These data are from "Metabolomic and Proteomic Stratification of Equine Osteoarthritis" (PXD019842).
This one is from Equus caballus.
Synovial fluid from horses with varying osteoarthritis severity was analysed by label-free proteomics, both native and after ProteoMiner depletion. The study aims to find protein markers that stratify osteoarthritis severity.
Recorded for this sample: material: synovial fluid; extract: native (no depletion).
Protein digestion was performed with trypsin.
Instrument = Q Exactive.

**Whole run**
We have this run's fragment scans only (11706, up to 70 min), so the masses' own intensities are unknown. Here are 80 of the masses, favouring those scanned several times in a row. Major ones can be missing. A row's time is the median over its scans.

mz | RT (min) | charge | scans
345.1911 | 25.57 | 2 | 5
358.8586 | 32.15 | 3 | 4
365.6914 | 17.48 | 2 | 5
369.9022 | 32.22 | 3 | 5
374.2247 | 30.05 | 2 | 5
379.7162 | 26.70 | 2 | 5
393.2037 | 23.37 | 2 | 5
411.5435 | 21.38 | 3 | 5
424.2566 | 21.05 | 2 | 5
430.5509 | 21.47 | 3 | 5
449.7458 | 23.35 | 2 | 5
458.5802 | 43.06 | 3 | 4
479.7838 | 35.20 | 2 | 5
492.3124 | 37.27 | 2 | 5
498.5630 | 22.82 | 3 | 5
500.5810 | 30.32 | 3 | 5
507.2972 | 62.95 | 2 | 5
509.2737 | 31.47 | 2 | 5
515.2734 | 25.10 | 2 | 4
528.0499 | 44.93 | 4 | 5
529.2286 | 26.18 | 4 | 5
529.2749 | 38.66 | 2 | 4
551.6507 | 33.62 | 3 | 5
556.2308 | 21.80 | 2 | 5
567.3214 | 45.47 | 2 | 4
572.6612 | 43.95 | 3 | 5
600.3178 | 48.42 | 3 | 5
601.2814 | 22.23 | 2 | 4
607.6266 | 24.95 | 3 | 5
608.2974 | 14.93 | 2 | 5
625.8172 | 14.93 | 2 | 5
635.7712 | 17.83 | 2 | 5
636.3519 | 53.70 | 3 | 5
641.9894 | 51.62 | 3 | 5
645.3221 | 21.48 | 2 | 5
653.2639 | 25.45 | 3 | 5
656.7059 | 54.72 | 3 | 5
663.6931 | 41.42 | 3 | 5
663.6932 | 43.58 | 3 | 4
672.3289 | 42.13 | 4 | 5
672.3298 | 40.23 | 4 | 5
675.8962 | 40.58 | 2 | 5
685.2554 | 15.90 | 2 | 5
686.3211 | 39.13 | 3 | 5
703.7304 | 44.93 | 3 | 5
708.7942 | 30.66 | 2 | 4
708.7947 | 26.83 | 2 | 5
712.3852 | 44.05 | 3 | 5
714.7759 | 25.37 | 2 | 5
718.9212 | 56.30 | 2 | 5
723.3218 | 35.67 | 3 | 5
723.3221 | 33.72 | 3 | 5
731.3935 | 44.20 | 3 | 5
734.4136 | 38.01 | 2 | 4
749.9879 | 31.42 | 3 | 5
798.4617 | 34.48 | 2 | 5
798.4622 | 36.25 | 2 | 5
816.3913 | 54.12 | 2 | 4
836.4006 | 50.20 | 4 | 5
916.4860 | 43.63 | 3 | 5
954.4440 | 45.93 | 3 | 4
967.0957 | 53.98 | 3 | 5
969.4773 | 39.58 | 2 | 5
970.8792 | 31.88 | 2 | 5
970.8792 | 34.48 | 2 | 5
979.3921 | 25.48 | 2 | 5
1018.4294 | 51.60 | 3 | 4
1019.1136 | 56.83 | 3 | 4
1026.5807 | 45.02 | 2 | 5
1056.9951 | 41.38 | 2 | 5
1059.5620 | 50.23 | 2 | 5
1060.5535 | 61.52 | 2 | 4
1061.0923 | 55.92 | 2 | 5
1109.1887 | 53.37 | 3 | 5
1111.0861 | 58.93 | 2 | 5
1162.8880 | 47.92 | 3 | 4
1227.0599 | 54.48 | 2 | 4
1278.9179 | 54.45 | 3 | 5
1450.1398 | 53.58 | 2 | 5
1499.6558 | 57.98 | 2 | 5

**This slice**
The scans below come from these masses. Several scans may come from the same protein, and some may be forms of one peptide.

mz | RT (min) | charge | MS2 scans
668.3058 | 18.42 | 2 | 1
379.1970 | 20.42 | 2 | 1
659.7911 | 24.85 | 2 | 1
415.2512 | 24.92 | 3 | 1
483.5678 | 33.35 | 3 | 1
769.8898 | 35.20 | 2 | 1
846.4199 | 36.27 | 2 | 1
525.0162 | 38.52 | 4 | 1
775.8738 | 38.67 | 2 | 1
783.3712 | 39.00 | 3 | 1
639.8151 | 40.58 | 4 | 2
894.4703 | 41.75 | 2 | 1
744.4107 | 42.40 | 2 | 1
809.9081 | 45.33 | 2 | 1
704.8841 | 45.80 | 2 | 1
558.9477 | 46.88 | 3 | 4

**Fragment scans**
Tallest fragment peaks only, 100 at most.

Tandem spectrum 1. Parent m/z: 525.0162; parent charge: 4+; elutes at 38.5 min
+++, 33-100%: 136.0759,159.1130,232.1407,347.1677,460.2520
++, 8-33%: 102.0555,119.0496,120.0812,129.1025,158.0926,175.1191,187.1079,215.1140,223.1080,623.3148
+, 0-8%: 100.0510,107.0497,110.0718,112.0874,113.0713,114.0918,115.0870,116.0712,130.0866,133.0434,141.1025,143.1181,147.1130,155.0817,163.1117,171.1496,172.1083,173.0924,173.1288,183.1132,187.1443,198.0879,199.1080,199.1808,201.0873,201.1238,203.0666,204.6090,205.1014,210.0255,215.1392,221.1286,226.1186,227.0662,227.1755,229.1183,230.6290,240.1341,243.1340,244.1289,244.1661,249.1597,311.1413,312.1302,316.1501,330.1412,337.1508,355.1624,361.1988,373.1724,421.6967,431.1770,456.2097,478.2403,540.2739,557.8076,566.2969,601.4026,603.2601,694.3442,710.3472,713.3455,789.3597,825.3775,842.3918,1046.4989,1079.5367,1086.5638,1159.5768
Suggested sequence: SVEDKTEKELLDSYIDGR [firm]
Identified fragments:
mz,ion
102.0555,Imm-E
112.0874,Imm-R-NH3
136.0759,Imm-Y
158.0926,y1-NH3
159.1130,a2
175.1191,y1
187.1079,b2
199.1808,internal LL-CO
201.1238,internal VE-CO
203.0666,internal DS
215.1140,y2-NH3
215.1392,internal EL-CO
227.1755,internal LL
229.1183,internal VE
230.6290,y4++
232.1407,y2
243.1340,internal EL
244.1289,internal DK
316.1501,b3
330.1412,y3-NH3
347.1677,y3
355.1624,internal EDK-H2O
373.1724,internal EDK
431.1770,b4
460.2520,y4
623.3148,y5
694.3442,b12++
710.3472,y6
789.3597,b7
825.3775,y7
1046.4989,b9
1159.5768,b10

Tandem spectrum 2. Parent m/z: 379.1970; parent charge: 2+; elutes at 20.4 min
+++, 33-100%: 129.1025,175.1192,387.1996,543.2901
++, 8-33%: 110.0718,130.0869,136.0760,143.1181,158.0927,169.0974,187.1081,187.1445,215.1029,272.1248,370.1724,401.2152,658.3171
Suggested sequence: VDGVPDR [firm]
Identified fragments:
mz,ion
158.0927,y1-NH3
175.1192,y1
187.1081,a2
215.1029,b2
272.1248,b3
370.1724,y3-NH3
387.1996,y3
543.2901,y5
658.3171,y6

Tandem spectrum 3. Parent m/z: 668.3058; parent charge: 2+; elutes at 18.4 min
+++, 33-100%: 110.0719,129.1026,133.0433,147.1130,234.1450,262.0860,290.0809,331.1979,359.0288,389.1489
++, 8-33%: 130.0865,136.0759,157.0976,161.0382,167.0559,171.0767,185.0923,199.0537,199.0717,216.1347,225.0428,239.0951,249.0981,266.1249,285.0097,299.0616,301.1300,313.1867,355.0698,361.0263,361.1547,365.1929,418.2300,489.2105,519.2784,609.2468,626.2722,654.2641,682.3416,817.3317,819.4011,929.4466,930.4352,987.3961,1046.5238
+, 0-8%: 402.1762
Suggested sequence: C[+57.0215]EVQHYTSPSK [firm]
Identified fragments:
mz,ion
110.0719,Imm-H
129.1026,y1-H2O
130.0865,y1-NH3
133.0433,a1
136.0759,Imm-Y
147.1130,y1
157.0976,internal SP-CO
185.0923,internal SP
216.1347,y2-H2O
234.1450,y2
262.0860,a2
266.1249,internal QH
290.0809,b2
301.1300,internal HY
313.1867,y3-H2O
331.1979,y3
361.1547,a3
365.1929,internal VQH
389.1489,b3
402.1762,internal HYT
418.2300,y4
489.2105,internal HYTS
519.2784,y5
626.2722,a5
654.2641,b5
682.3416,y6
817.3317,b6
819.4011,y7
929.4466,y8-H2O
930.4352,y8-NH3
987.3961,b8-H2O
1046.5238,y9

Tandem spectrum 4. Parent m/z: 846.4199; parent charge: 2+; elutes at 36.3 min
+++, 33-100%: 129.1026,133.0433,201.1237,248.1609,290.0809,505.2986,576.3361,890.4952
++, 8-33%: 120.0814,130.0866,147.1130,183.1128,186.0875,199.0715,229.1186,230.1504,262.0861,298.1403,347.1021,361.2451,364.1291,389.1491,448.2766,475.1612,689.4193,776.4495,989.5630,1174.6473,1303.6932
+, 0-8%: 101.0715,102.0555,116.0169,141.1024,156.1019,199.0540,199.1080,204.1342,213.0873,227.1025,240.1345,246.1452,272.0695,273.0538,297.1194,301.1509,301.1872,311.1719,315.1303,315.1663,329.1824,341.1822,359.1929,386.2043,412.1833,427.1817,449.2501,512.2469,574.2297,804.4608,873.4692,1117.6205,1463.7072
Suggested sequence: DIC[+57.0215]EGQVNSLAGSITK [firm]
Identified fragments:
mz,ion
101.0715,Imm-Q
102.0555,Imm-E
129.1026,y1-H2O
130.0866,y1-NH3
133.0433,Imm-C(cam)
147.1130,y1
186.0875,internal GQ
201.1237,a2
229.1186,b2
230.1504,y2-H2O
248.1609,y2
262.0861,internal C[+57.0215]E-CO
272.0695,internal C[+57.0215]E-H2O
290.0809,internal C[+57.0215]E
297.1194,internal EGQ-H2O
301.1509,internal VNS
315.1303,internal EGQ
315.1663,internal NSL
329.1824,internal SLAG
347.1021,internal C[+57.0215]EG
359.1929,internal GSIT
361.2451,y3
386.2043,internal NSLA
389.1491,b3
448.2766,y4
475.1612,internal C[+57.0215]EGQ
505.2986,y5
576.3361,y6
689.4193,y7
776.4495,y8
873.4692,y9-NH3
890.4952,y9
989.5630,y10
1117.6205,y11
1174.6473,y12
1303.6932,y13
1463.7072,y14

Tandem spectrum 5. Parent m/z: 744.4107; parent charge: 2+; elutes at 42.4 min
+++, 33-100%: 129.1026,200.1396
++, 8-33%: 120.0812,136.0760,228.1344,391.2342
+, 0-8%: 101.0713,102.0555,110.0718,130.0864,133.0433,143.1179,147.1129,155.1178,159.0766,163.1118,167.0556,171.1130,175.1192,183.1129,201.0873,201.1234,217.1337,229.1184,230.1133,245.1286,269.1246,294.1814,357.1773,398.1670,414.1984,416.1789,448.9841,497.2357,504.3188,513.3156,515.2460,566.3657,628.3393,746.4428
Suggested sequence: [+57.0215]-VAEGTQVIELPFK [fair]
Identified fragments:
mz,ion
101.0713,Imm-Q
102.0555,Imm-E
120.0812,Imm-F
129.1026,a1
130.0864,y1-NH3
147.1129,y1
159.0766,internal GT
200.1396,a2
201.0873,internal AE
217.1337,internal PF-CO
228.1344,b2
230.1133,internal TQ
245.1286,internal PF
294.1814,y2
357.1773,b3
391.2342,y3
414.1984,b4
416.1789,internal EGTQ
497.2357,b5-H2O
504.3188,y4
515.2460,b5
746.4428,y6

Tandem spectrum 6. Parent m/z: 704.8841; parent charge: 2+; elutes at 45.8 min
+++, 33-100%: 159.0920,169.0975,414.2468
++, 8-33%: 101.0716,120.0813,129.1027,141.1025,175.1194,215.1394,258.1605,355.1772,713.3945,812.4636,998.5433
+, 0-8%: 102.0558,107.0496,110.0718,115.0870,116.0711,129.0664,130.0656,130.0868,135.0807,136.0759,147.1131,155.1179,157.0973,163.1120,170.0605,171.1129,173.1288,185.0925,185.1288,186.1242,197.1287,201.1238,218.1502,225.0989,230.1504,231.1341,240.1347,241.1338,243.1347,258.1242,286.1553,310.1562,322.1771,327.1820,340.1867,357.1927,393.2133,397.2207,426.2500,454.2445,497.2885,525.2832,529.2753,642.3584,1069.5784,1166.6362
Suggested sequence: EIPAWVALDPAAR [firm]
Identified fragments:
mz,ion
102.0558,a1
141.1025,internal PA-CO
159.0920,Imm-W
169.0975,internal PA
171.1129,internal VA
175.1194,y1
185.1288,internal AL
215.1394,a2
240.1347,internal PAA
243.1347,b2
258.1242,internal AW
258.1605,internal WV-CO
286.1553,internal WV
322.1771,b3-H2O
340.1867,b3
355.1772,internal PAW
357.1927,internal AWV
393.2133,b4-H2O
397.2207,y4-NH3
414.2468,y4
454.2445,internal PAWV
525.2832,internal PAWVA
529.2753,y5
642.3584,y6
713.3945,y7
812.4636,y8
998.5433,y9
1069.5784,y10
1166.6362,y11

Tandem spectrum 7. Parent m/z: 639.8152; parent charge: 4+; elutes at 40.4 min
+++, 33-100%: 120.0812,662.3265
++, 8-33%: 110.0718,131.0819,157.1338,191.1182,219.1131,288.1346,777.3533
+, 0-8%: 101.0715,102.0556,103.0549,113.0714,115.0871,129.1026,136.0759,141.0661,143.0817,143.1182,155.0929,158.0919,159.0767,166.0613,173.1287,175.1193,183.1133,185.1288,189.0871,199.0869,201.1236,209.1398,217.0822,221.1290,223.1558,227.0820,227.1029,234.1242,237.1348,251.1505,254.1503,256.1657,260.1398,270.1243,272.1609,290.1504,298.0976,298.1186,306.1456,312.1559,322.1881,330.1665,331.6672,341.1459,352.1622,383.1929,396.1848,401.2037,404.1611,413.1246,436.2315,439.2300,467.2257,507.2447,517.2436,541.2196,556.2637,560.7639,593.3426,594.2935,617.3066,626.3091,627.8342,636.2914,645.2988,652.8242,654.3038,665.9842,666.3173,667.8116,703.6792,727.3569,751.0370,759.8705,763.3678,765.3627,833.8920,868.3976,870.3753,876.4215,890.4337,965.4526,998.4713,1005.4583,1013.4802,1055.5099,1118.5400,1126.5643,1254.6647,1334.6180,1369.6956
Suggested sequence: GTFAALSELHC[+57.0215]DKLHVDPENFR [firm]
Identified fragments:
mz,ion
102.0556,Imm-E
110.0718,Imm-H
115.0871,internal AA-CO
120.0812,Imm-F
131.0819,a2
141.0661,b2-H2O
143.0817,internal AA
157.1338,internal AL-CO
158.0919,y1-NH3
159.0767,b2
173.1287,internal LS-CO
175.1193,y1
183.1133,internal LS-H2O
185.1288,internal AL
189.0871,internal SE-CO
191.1182,internal FA-CO
201.1236,internal LS
209.1398,internal HV-CO
217.0822,internal SE
219.1131,internal FA
223.1558,internal LH-CO
227.1029,internal PE
237.1348,internal HV
251.1505,internal LH
254.1503,internal ALS-H2O
256.1657,internal AAL
272.1609,internal ALS
288.1346,b3-H2O
290.1504,internal FAA
298.0976,internal HC[+57.0215]
306.1456,b3
312.1559,internal VDP
322.1881,y2
330.1665,internal LSE
331.6672,y5++
341.1459,internal PEN
352.1622,internal HVD
401.2037,internal ALSE
404.1611,internal C[+57.0215]DK
413.1246,internal HC[+57.0215]D
436.2315,y3
467.2257,internal SELH
507.2447,y8++
517.2436,internal C[+57.0215]DKL
541.2196,internal HC[+57.0215]DK
556.2637,y13+++
627.8342,y10++
645.2988,y5-NH3
662.3265,y5
665.9842,y16+++
666.3173,y16+++ iso1
703.6792,y17+++
727.3569,y18+++
751.0370,y19+++
765.3627,y12++
777.3533,y6
833.8920,y13++
876.4215,y7
998.4713,y16++
1013.4802,y8
1126.5643,y9
1254.6647,y10
1369.6956,y11

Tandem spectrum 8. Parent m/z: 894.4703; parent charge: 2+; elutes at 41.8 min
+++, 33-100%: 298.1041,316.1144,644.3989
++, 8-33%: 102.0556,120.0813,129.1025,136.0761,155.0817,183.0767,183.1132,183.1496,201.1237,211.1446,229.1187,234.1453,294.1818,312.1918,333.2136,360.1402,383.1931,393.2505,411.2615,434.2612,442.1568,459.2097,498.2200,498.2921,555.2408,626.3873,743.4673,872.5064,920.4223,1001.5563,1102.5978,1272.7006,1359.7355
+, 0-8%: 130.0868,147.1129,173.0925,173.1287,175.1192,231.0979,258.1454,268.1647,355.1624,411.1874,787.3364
Suggested sequence: EADLSGITEEVPLTVSK [firm]
Identified fragments:
mz,ion
102.0556,a1
129.1025,y1-H2O
130.0868,y1-NH3
147.1129,y1
173.0925,a2
173.1287,internal LS-CO
183.0767,b2-H2O
183.1132,internal LS-H2O
183.1496,internal PL-CO
201.1237,internal LS
211.1446,internal PL
229.1187,internal DL
231.0979,internal TE
234.1453,y2
258.1454,internal LSG
294.1818,internal PLT-H2O
298.1041,b3-H2O
312.1918,internal PLT
316.1144,b3
333.2136,y3
360.1402,internal TEE
411.1874,b4-H2O
411.2615,internal VPLT
434.2612,y4
459.2097,internal TEEV
498.2200,b5-H2O
498.2921,internal PLTVS
555.2408,b6-H2O
626.3873,y6-H2O
644.3989,y6
743.4673,y7
872.5064,y8
1001.5563,y9
1102.5978,y10
1272.7006,y12
1359.7355,y13

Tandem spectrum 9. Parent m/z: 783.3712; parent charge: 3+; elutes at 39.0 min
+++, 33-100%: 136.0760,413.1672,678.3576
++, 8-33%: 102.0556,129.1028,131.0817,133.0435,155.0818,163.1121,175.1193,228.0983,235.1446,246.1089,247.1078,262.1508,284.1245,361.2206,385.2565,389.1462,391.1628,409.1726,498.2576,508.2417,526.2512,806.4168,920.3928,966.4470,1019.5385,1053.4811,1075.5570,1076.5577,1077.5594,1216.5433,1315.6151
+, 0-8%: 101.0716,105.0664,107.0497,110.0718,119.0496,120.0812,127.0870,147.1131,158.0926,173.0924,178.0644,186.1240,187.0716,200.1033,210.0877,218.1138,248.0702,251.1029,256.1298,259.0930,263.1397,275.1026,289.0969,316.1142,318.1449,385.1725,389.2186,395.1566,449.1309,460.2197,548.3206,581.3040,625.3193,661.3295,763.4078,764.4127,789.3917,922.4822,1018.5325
Suggested sequence: [+57.0215]-TSYVPGEEIVYSC[+57.0215]QPGYVSR [fair]
Identified fragments:
mz,ion
101.0716,Imm-Q
102.0556,Imm-E
127.0870,internal PG-CO
131.0817,a1
133.0435,Imm-C(cam)
136.0760,Imm-Y
155.0818,internal PG
158.0926,y1-NH3
175.1193,y1
187.0716,internal GE
218.1138,a2
228.0983,b2-H2O
235.1446,internal YV-CO
246.1089,b2
248.0702,internal SC[+57.0215]
251.1029,internal SY
259.0930,internal EE
262.1508,y2
263.1397,internal YV
284.1245,internal PGE
289.0969,internal C[+57.0215]Q
316.1142,internal GEE
318.1449,internal PGY
361.2206,y3
391.1628,b3-H2O
409.1726,b3
413.1672,internal PGEE
508.2417,b4
526.2512,internal PGEEI
581.3040,y5
625.3193,internal PGEEIV
661.3295,y6-NH3
678.3576,y6
789.3917,y7-NH3
806.4168,y7
920.3928,b8
966.4470,y8
1053.4811,y9
1216.5433,y10
1315.6151,y11

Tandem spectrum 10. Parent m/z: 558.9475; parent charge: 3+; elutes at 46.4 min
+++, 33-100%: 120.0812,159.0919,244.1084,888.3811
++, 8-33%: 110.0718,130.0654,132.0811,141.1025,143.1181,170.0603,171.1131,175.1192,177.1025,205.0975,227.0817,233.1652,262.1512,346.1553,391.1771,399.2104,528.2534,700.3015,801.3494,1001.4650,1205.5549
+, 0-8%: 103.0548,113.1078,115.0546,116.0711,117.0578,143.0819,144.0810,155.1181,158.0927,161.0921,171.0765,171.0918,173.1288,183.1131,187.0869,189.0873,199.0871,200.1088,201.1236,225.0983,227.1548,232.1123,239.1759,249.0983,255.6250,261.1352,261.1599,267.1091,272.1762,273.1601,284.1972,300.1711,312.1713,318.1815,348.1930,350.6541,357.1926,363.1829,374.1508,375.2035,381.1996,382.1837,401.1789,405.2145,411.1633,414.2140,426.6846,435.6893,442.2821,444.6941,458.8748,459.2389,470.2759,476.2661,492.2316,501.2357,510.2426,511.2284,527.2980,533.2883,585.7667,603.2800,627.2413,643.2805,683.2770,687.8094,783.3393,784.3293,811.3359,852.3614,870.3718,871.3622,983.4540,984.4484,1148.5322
Suggested sequence: LGIWGFLSTGDEHSR [firm]
Identified fragments:
mz,ion
110.0718,Imm-H
120.0812,Imm-F
143.1181,a2
158.0927,y1-NH3
159.0919,Imm-W
161.0921,internal ST-CO
171.0765,internal ST-H2O
171.1131,b2
173.1288,internal LS-CO
175.1192,y1
177.1025,internal GF-CO
183.1131,internal LS-H2O
189.0873,internal ST
200.1088,y3++
201.1236,internal LS
205.0975,internal GF
225.0983,internal HS
233.1652,internal FL-CO
244.1084,internal WG
249.0983,internal EH-H2O
255.6250,y4-H2O++
261.1599,internal FL
262.1512,y2
267.1091,internal EH
272.1762,internal IW-CO
284.1972,b3
300.1711,internal IW
318.1815,internal GFL
348.1930,internal FLS
350.6541,y6++
357.1926,internal GIW
381.1996,y3-H2O
382.1837,y3-NH3
391.1771,internal WGF
399.2104,y3
401.1789,y7++
405.2145,internal GFLS
414.2140,internal GIWG
435.6893,y8-H2O++
442.2821,a4
444.6941,y8++
470.2759,b4
492.2316,y9-H2O++
501.2357,y9++
510.2426,y4-H2O
511.2284,y4-NH3
527.2980,b5
528.2534,y4
603.2800,y11++
643.2805,y5
683.2770,y6-NH3
687.8094,y12-NH3++
700.3015,y6
783.3393,y7-H2O
784.3293,y7-NH3
801.3494,y7
870.3718,y8-H2O
871.3622,y8-NH3
888.3811,y8
983.4540,y9-H2O
1001.4650,y9
1148.5322,y10
1205.5549,y11

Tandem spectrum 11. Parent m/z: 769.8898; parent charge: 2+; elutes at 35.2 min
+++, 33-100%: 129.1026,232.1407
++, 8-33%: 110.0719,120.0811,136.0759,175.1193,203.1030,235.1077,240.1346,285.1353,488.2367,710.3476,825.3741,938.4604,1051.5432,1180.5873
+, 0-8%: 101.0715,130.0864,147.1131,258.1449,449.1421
Compared with scan 1, this peptide measures about 558.27 Da lighter. Shared peaks include scan 1's y1, y2, y6 and y7. Shifted by that mass: scan 1's b9 to 488.2367 (b4 here).
Suggested sequence: TEKELLDSYIDGR [firm]
Identified fragments:
mz,ion
136.0759,Imm-Y
175.1193,y1
203.1030,a2
232.1407,y2
240.1346,internal EK-H2O
258.1449,internal EK
488.2367,b4
710.3476,y6
825.3741,y7
938.4604,y8
1051.5432,y9
1180.5873,y10

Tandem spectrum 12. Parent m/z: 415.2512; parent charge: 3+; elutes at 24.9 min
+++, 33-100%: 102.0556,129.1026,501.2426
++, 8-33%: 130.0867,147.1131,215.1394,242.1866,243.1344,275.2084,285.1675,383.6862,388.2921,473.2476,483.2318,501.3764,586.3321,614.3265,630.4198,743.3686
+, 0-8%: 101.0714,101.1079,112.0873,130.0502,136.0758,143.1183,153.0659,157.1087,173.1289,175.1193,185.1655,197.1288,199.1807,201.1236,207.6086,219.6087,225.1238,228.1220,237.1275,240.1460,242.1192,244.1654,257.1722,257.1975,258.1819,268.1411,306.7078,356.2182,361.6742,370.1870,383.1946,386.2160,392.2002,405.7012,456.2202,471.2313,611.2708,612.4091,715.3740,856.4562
Suggested sequence: RQESLELIKK [firm]
Identified fragments:
mz,ion
101.0714,Imm-Q
101.1079,Imm-K
102.0556,Imm-E
112.0873,Imm-R-NH3
129.1026,y1-H2O
130.0867,y1-NH3
147.1131,y1
173.1289,internal SL-CO
201.1236,internal SL
207.6086,b3++
215.1394,internal LE-CO
225.1238,internal LE-H2O
242.1192,b4-H2O++
242.1866,internal IK
243.1344,internal LE
257.1722,a2
257.1975,y2-H2O
258.1819,y2-NH3
268.1411,b2-NH3
275.2084,y2
285.1675,b2
306.7078,y5-H2O++
356.2182,internal LEL
386.2160,a3
388.2921,y3
473.2476,a4
483.2318,b4-H2O
501.2426,b4
501.3764,y4
586.3321,a5
612.4091,y5-H2O
614.3265,b5
630.4198,y5
715.3740,a6
743.3686,b6
856.4562,b7

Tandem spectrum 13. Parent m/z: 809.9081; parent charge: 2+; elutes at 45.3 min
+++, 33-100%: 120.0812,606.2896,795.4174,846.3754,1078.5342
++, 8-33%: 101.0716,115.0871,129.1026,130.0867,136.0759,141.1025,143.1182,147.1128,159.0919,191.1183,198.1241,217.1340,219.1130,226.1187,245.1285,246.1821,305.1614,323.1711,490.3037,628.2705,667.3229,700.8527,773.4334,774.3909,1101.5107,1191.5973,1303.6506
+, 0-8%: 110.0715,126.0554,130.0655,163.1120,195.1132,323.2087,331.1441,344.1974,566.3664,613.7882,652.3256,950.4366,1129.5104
Suggested sequence: FAPPQPADPWPFVK, carrying a sodium ion in place of a proton (+21.982 Da) at an undetermined site [good]
Identified fragments:
mz,ion
101.0716,Imm-Q
120.0812,Imm-F
129.1026,y1-H2O
130.0867,y1-NH3
147.1128,y1
159.0919,Imm-W
191.1183,a2
219.1130,b2
246.1821,y2
323.1711,internal PPQ
344.1974,internal PFV
490.3037,y4
628.2705,internal PPQPAD[+21.9819]
652.3256,y11++
700.8527,y12++
773.4334,y6
846.3754,b8
1078.5342,y9
1101.5107,a10
1129.5104,b10
1303.6506,y11

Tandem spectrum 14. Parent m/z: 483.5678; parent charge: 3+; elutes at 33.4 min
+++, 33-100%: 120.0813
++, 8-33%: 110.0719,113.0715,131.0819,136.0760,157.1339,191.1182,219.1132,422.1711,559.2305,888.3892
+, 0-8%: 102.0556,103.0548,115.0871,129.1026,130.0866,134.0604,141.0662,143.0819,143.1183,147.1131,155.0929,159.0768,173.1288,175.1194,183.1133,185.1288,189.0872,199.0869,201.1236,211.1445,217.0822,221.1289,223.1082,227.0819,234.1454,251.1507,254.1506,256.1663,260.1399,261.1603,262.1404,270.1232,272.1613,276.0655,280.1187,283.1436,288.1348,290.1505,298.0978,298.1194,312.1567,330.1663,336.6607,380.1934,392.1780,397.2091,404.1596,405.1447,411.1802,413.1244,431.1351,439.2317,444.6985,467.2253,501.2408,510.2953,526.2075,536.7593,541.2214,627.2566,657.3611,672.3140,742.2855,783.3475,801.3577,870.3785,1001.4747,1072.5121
Against scan 7, this peptide measures about 1107.55 Da lighter. Recurring here: scan 7's b2. Shifted by that mass, divided by the ion's charge: scan 7's y10 to 147.1131 (y1 here), y11 to 262.1404 (y2 here), y13++ to 280.1187 (y4++ here), y16++ to 444.6985 (y7++ here).
Suggested sequence: GTFAALSELHC[+57.0215]DK [firm]
Identified fragments:
mz,ion
102.0556,Imm-E
110.0719,Imm-H
115.0871,internal AA-CO
120.0813,Imm-F
129.1026,y1-H2O
130.0866,y1-NH3
131.0819,a2
141.0662,b2-H2O
143.0819,internal AA
147.1131,y1
157.1339,internal AL-CO
159.0768,b2
173.1288,internal LS-CO
183.1133,internal LS-H2O
185.1288,internal AL
189.0872,internal SE-CO
191.1182,internal FA-CO
201.1236,internal LS
217.0822,internal SE
219.1132,internal FA
251.1507,internal LH
254.1506,internal ALS-H2O
256.1663,internal AAL
262.1404,y2
272.1613,internal ALS
276.0655,internal C[+57.0215]D
280.1187,y4++
288.1348,b3-H2O
290.1505,internal FAA
298.0978,internal HC[+57.0215]
312.1567,internal LSE-H2O
330.1663,internal LSE
336.6607,y5++
380.1934,internal ELH
392.1780,y6-H2O++
404.1596,y3-H2O
405.1447,y3-NH3
411.1802,internal LHC[+57.0215]
413.1244,internal HC[+57.0215]D
422.1711,y3
444.6985,y7++
467.2253,internal SELH
501.2408,y8++
526.2075,internal LHC[+57.0215]D
536.7593,y9++
541.2214,y4-H2O
559.2305,y4
672.3140,y5
783.3475,y6-H2O
801.3577,y6
870.3785,y7-H2O
888.3892,y7
1001.4747,y8
1072.5121,y9

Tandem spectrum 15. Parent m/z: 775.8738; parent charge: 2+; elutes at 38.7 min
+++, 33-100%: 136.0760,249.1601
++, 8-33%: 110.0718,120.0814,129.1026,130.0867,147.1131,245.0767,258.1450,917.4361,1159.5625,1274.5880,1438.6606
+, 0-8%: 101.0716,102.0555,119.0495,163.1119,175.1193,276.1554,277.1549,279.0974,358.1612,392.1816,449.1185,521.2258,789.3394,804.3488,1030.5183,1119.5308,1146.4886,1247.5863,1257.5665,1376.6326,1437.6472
Suggested sequence: LYDELLQSYQEK and a sodium ion in place of a proton (+21.982 Da), position not fixed by the fragments [good]
Identified fragments:
mz,ion
101.0716,Imm-Q
102.0555,Imm-E
129.1026,y1-H2O
130.0867,y1-NH3
136.0760,Imm-Y
147.1131,y1
245.0767,internal DE
249.1601,a2
277.1549,b2
279.0974,internal YD
358.1612,internal DEL
392.1816,b3
521.2258,b4
804.3488,y6
917.4361,y7
1030.5183,y8
1159.5625,y9
1257.5665,y10-NH3
1274.5880,y10
1437.6472,y11
1438.6606,y11 iso1

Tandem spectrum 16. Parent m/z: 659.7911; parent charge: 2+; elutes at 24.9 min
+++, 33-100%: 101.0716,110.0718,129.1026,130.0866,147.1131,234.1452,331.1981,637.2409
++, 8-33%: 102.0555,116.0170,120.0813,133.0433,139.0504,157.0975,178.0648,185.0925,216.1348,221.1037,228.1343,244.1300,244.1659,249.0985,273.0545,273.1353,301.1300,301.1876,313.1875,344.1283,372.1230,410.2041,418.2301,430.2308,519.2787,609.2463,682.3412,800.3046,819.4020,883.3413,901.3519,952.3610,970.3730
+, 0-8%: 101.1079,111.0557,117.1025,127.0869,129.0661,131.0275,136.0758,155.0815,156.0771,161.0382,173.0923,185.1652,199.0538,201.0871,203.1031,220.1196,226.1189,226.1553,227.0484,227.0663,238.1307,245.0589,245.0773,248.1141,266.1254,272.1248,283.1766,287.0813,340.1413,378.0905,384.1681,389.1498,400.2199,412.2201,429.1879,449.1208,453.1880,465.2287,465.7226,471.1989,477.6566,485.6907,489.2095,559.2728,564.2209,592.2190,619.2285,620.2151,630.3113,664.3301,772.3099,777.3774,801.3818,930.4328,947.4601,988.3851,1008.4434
Compared with scan 3, this peptide measures about 17.03 Da lighter. The peaks in common include that scan's y1, y2, y3, y4, y5, y6 and y7. Shifted by that mass: that scan's b2 to 273.0545, b3 to 372.1230, b5 to 637.2409, b6 to 800.3046.
Suggested sequence: C[+39.9949]EVQHYTSPSK [fair]
Identified fragments:
mz,ion
101.0716,Imm-Q
101.1079,Imm-K
102.0555,Imm-E
110.0718,Imm-H
116.0170,a1
129.1026,y1-H2O
130.0866,y1-NH3
136.0758,Imm-Y
147.1131,y1
157.0975,internal SP-CO
185.0925,internal SP
216.1348,y2-H2O
228.1343,internal VQ
234.1452,y2
238.1307,internal QH-CO
245.0589,a2
266.1254,internal QH
272.1248,internal SPS
273.0545,b2
273.1353,internal HY-CO
301.1300,internal HY
313.1875,y3-H2O
331.1981,y3
344.1283,a3
372.1230,b3
400.2199,y4-H2O
410.2041,y7++
418.2301,y4
429.1879,internal QHY
465.2287,y8-H2O++
465.7226,y8-NH3++
485.6907,b8-H2O++
489.2095,internal HYTS
519.2787,y5
609.2463,a5
619.2285,b5-H2O
620.2151,b5-NH3
637.2409,b5
664.3301,y6-H2O
682.3412,y6
772.3099,a6
800.3046,b6
819.4020,y7
883.3413,b7-H2O
901.3519,b7
930.4328,y8-NH3
947.4601,y8
970.3730,b8-H2O
988.3851,b8

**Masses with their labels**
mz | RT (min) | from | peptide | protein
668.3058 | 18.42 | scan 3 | C[+57.0215]EVQHYTSPSK | Ig-like domain-containing protein (H9GZV1)
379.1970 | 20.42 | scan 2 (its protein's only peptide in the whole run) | VDGVPDR | CHAF1A (rests on one peptide)
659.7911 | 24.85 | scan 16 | C[+39.9949]EVQHYTSPSK (uncertain) | Ig-like domain-containing protein (H9GZV1), if the peptide is right
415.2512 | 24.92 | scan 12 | RQESLELIKK | Complement C3 (A0A9L0RG95)
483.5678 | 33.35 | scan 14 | GTFAALSELHC[+57.0215]DK | HBB (or a close relative)
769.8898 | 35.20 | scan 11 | TEKELLDSYIDGR | Prothrombin (F7BFJ1)
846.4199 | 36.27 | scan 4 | DIC[+57.0215]EGQVNSLAGSITK | a variant or close relative of Complement C3 (A0A9L0RG95)
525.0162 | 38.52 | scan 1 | SVEDKTEKELLDSYIDGR | Prothrombin (F7BFJ1)
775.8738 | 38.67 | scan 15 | LYDELLQSYQEK with a sodium ion in place of a proton (+21.982 Da); the site is not settled | CLU
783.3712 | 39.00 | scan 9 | [+57.0215]-TSYVPGEEIVYSC[+57.0215]QPGYVSR (uncertain) | APOH, if the peptide is right
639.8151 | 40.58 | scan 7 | GTFAALSELHC[+57.0215]DKLHVDPENFR | HBB (or a close relative)
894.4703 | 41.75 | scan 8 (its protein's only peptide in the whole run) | EADLSGITEEVPLTVSK | Serpin domain-containing protein (A0A9L0RRV2) (rests on one peptide)
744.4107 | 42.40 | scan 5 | [+57.0215]-VAEGTQVIELPFK (uncertain) | SERPINC1, if the peptide is right
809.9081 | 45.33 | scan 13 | FAPPQPADPWPFVK plus a sodium ion in place of a proton (+21.982 Da), site not determined | Carboxylic ester hydrolase (A0A9L0SFT5)
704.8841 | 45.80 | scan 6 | EIPAWVALDPAAR | AZGP1
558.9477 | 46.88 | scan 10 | LGIWGFLSTGDEHSR | Carboxylic ester hydrolase (A0A9L0SFT5)

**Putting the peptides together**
- Scans 1 and 11: 2 peptides of Prothrombin (F2, F7BFJ1). These scans cover residues 346-363 of its 622 residues.
- Scans 4 and 12: 2 peptides of Complement C3 (C3, A0A9L0RG95) or of its close relatives.
- Scans 7 and 14: 2 peptides of Hemoglobin subunit beta (HBB, P02062). These scans cover residues 83-104 of its 146 residues.
- Scans 10 and 13: 2 peptides of Carboxylic ester hydrolase (LOC100050685, A0A9L0SFT5). These scans cover residues 66-79 and 173-187 of its 550 residues.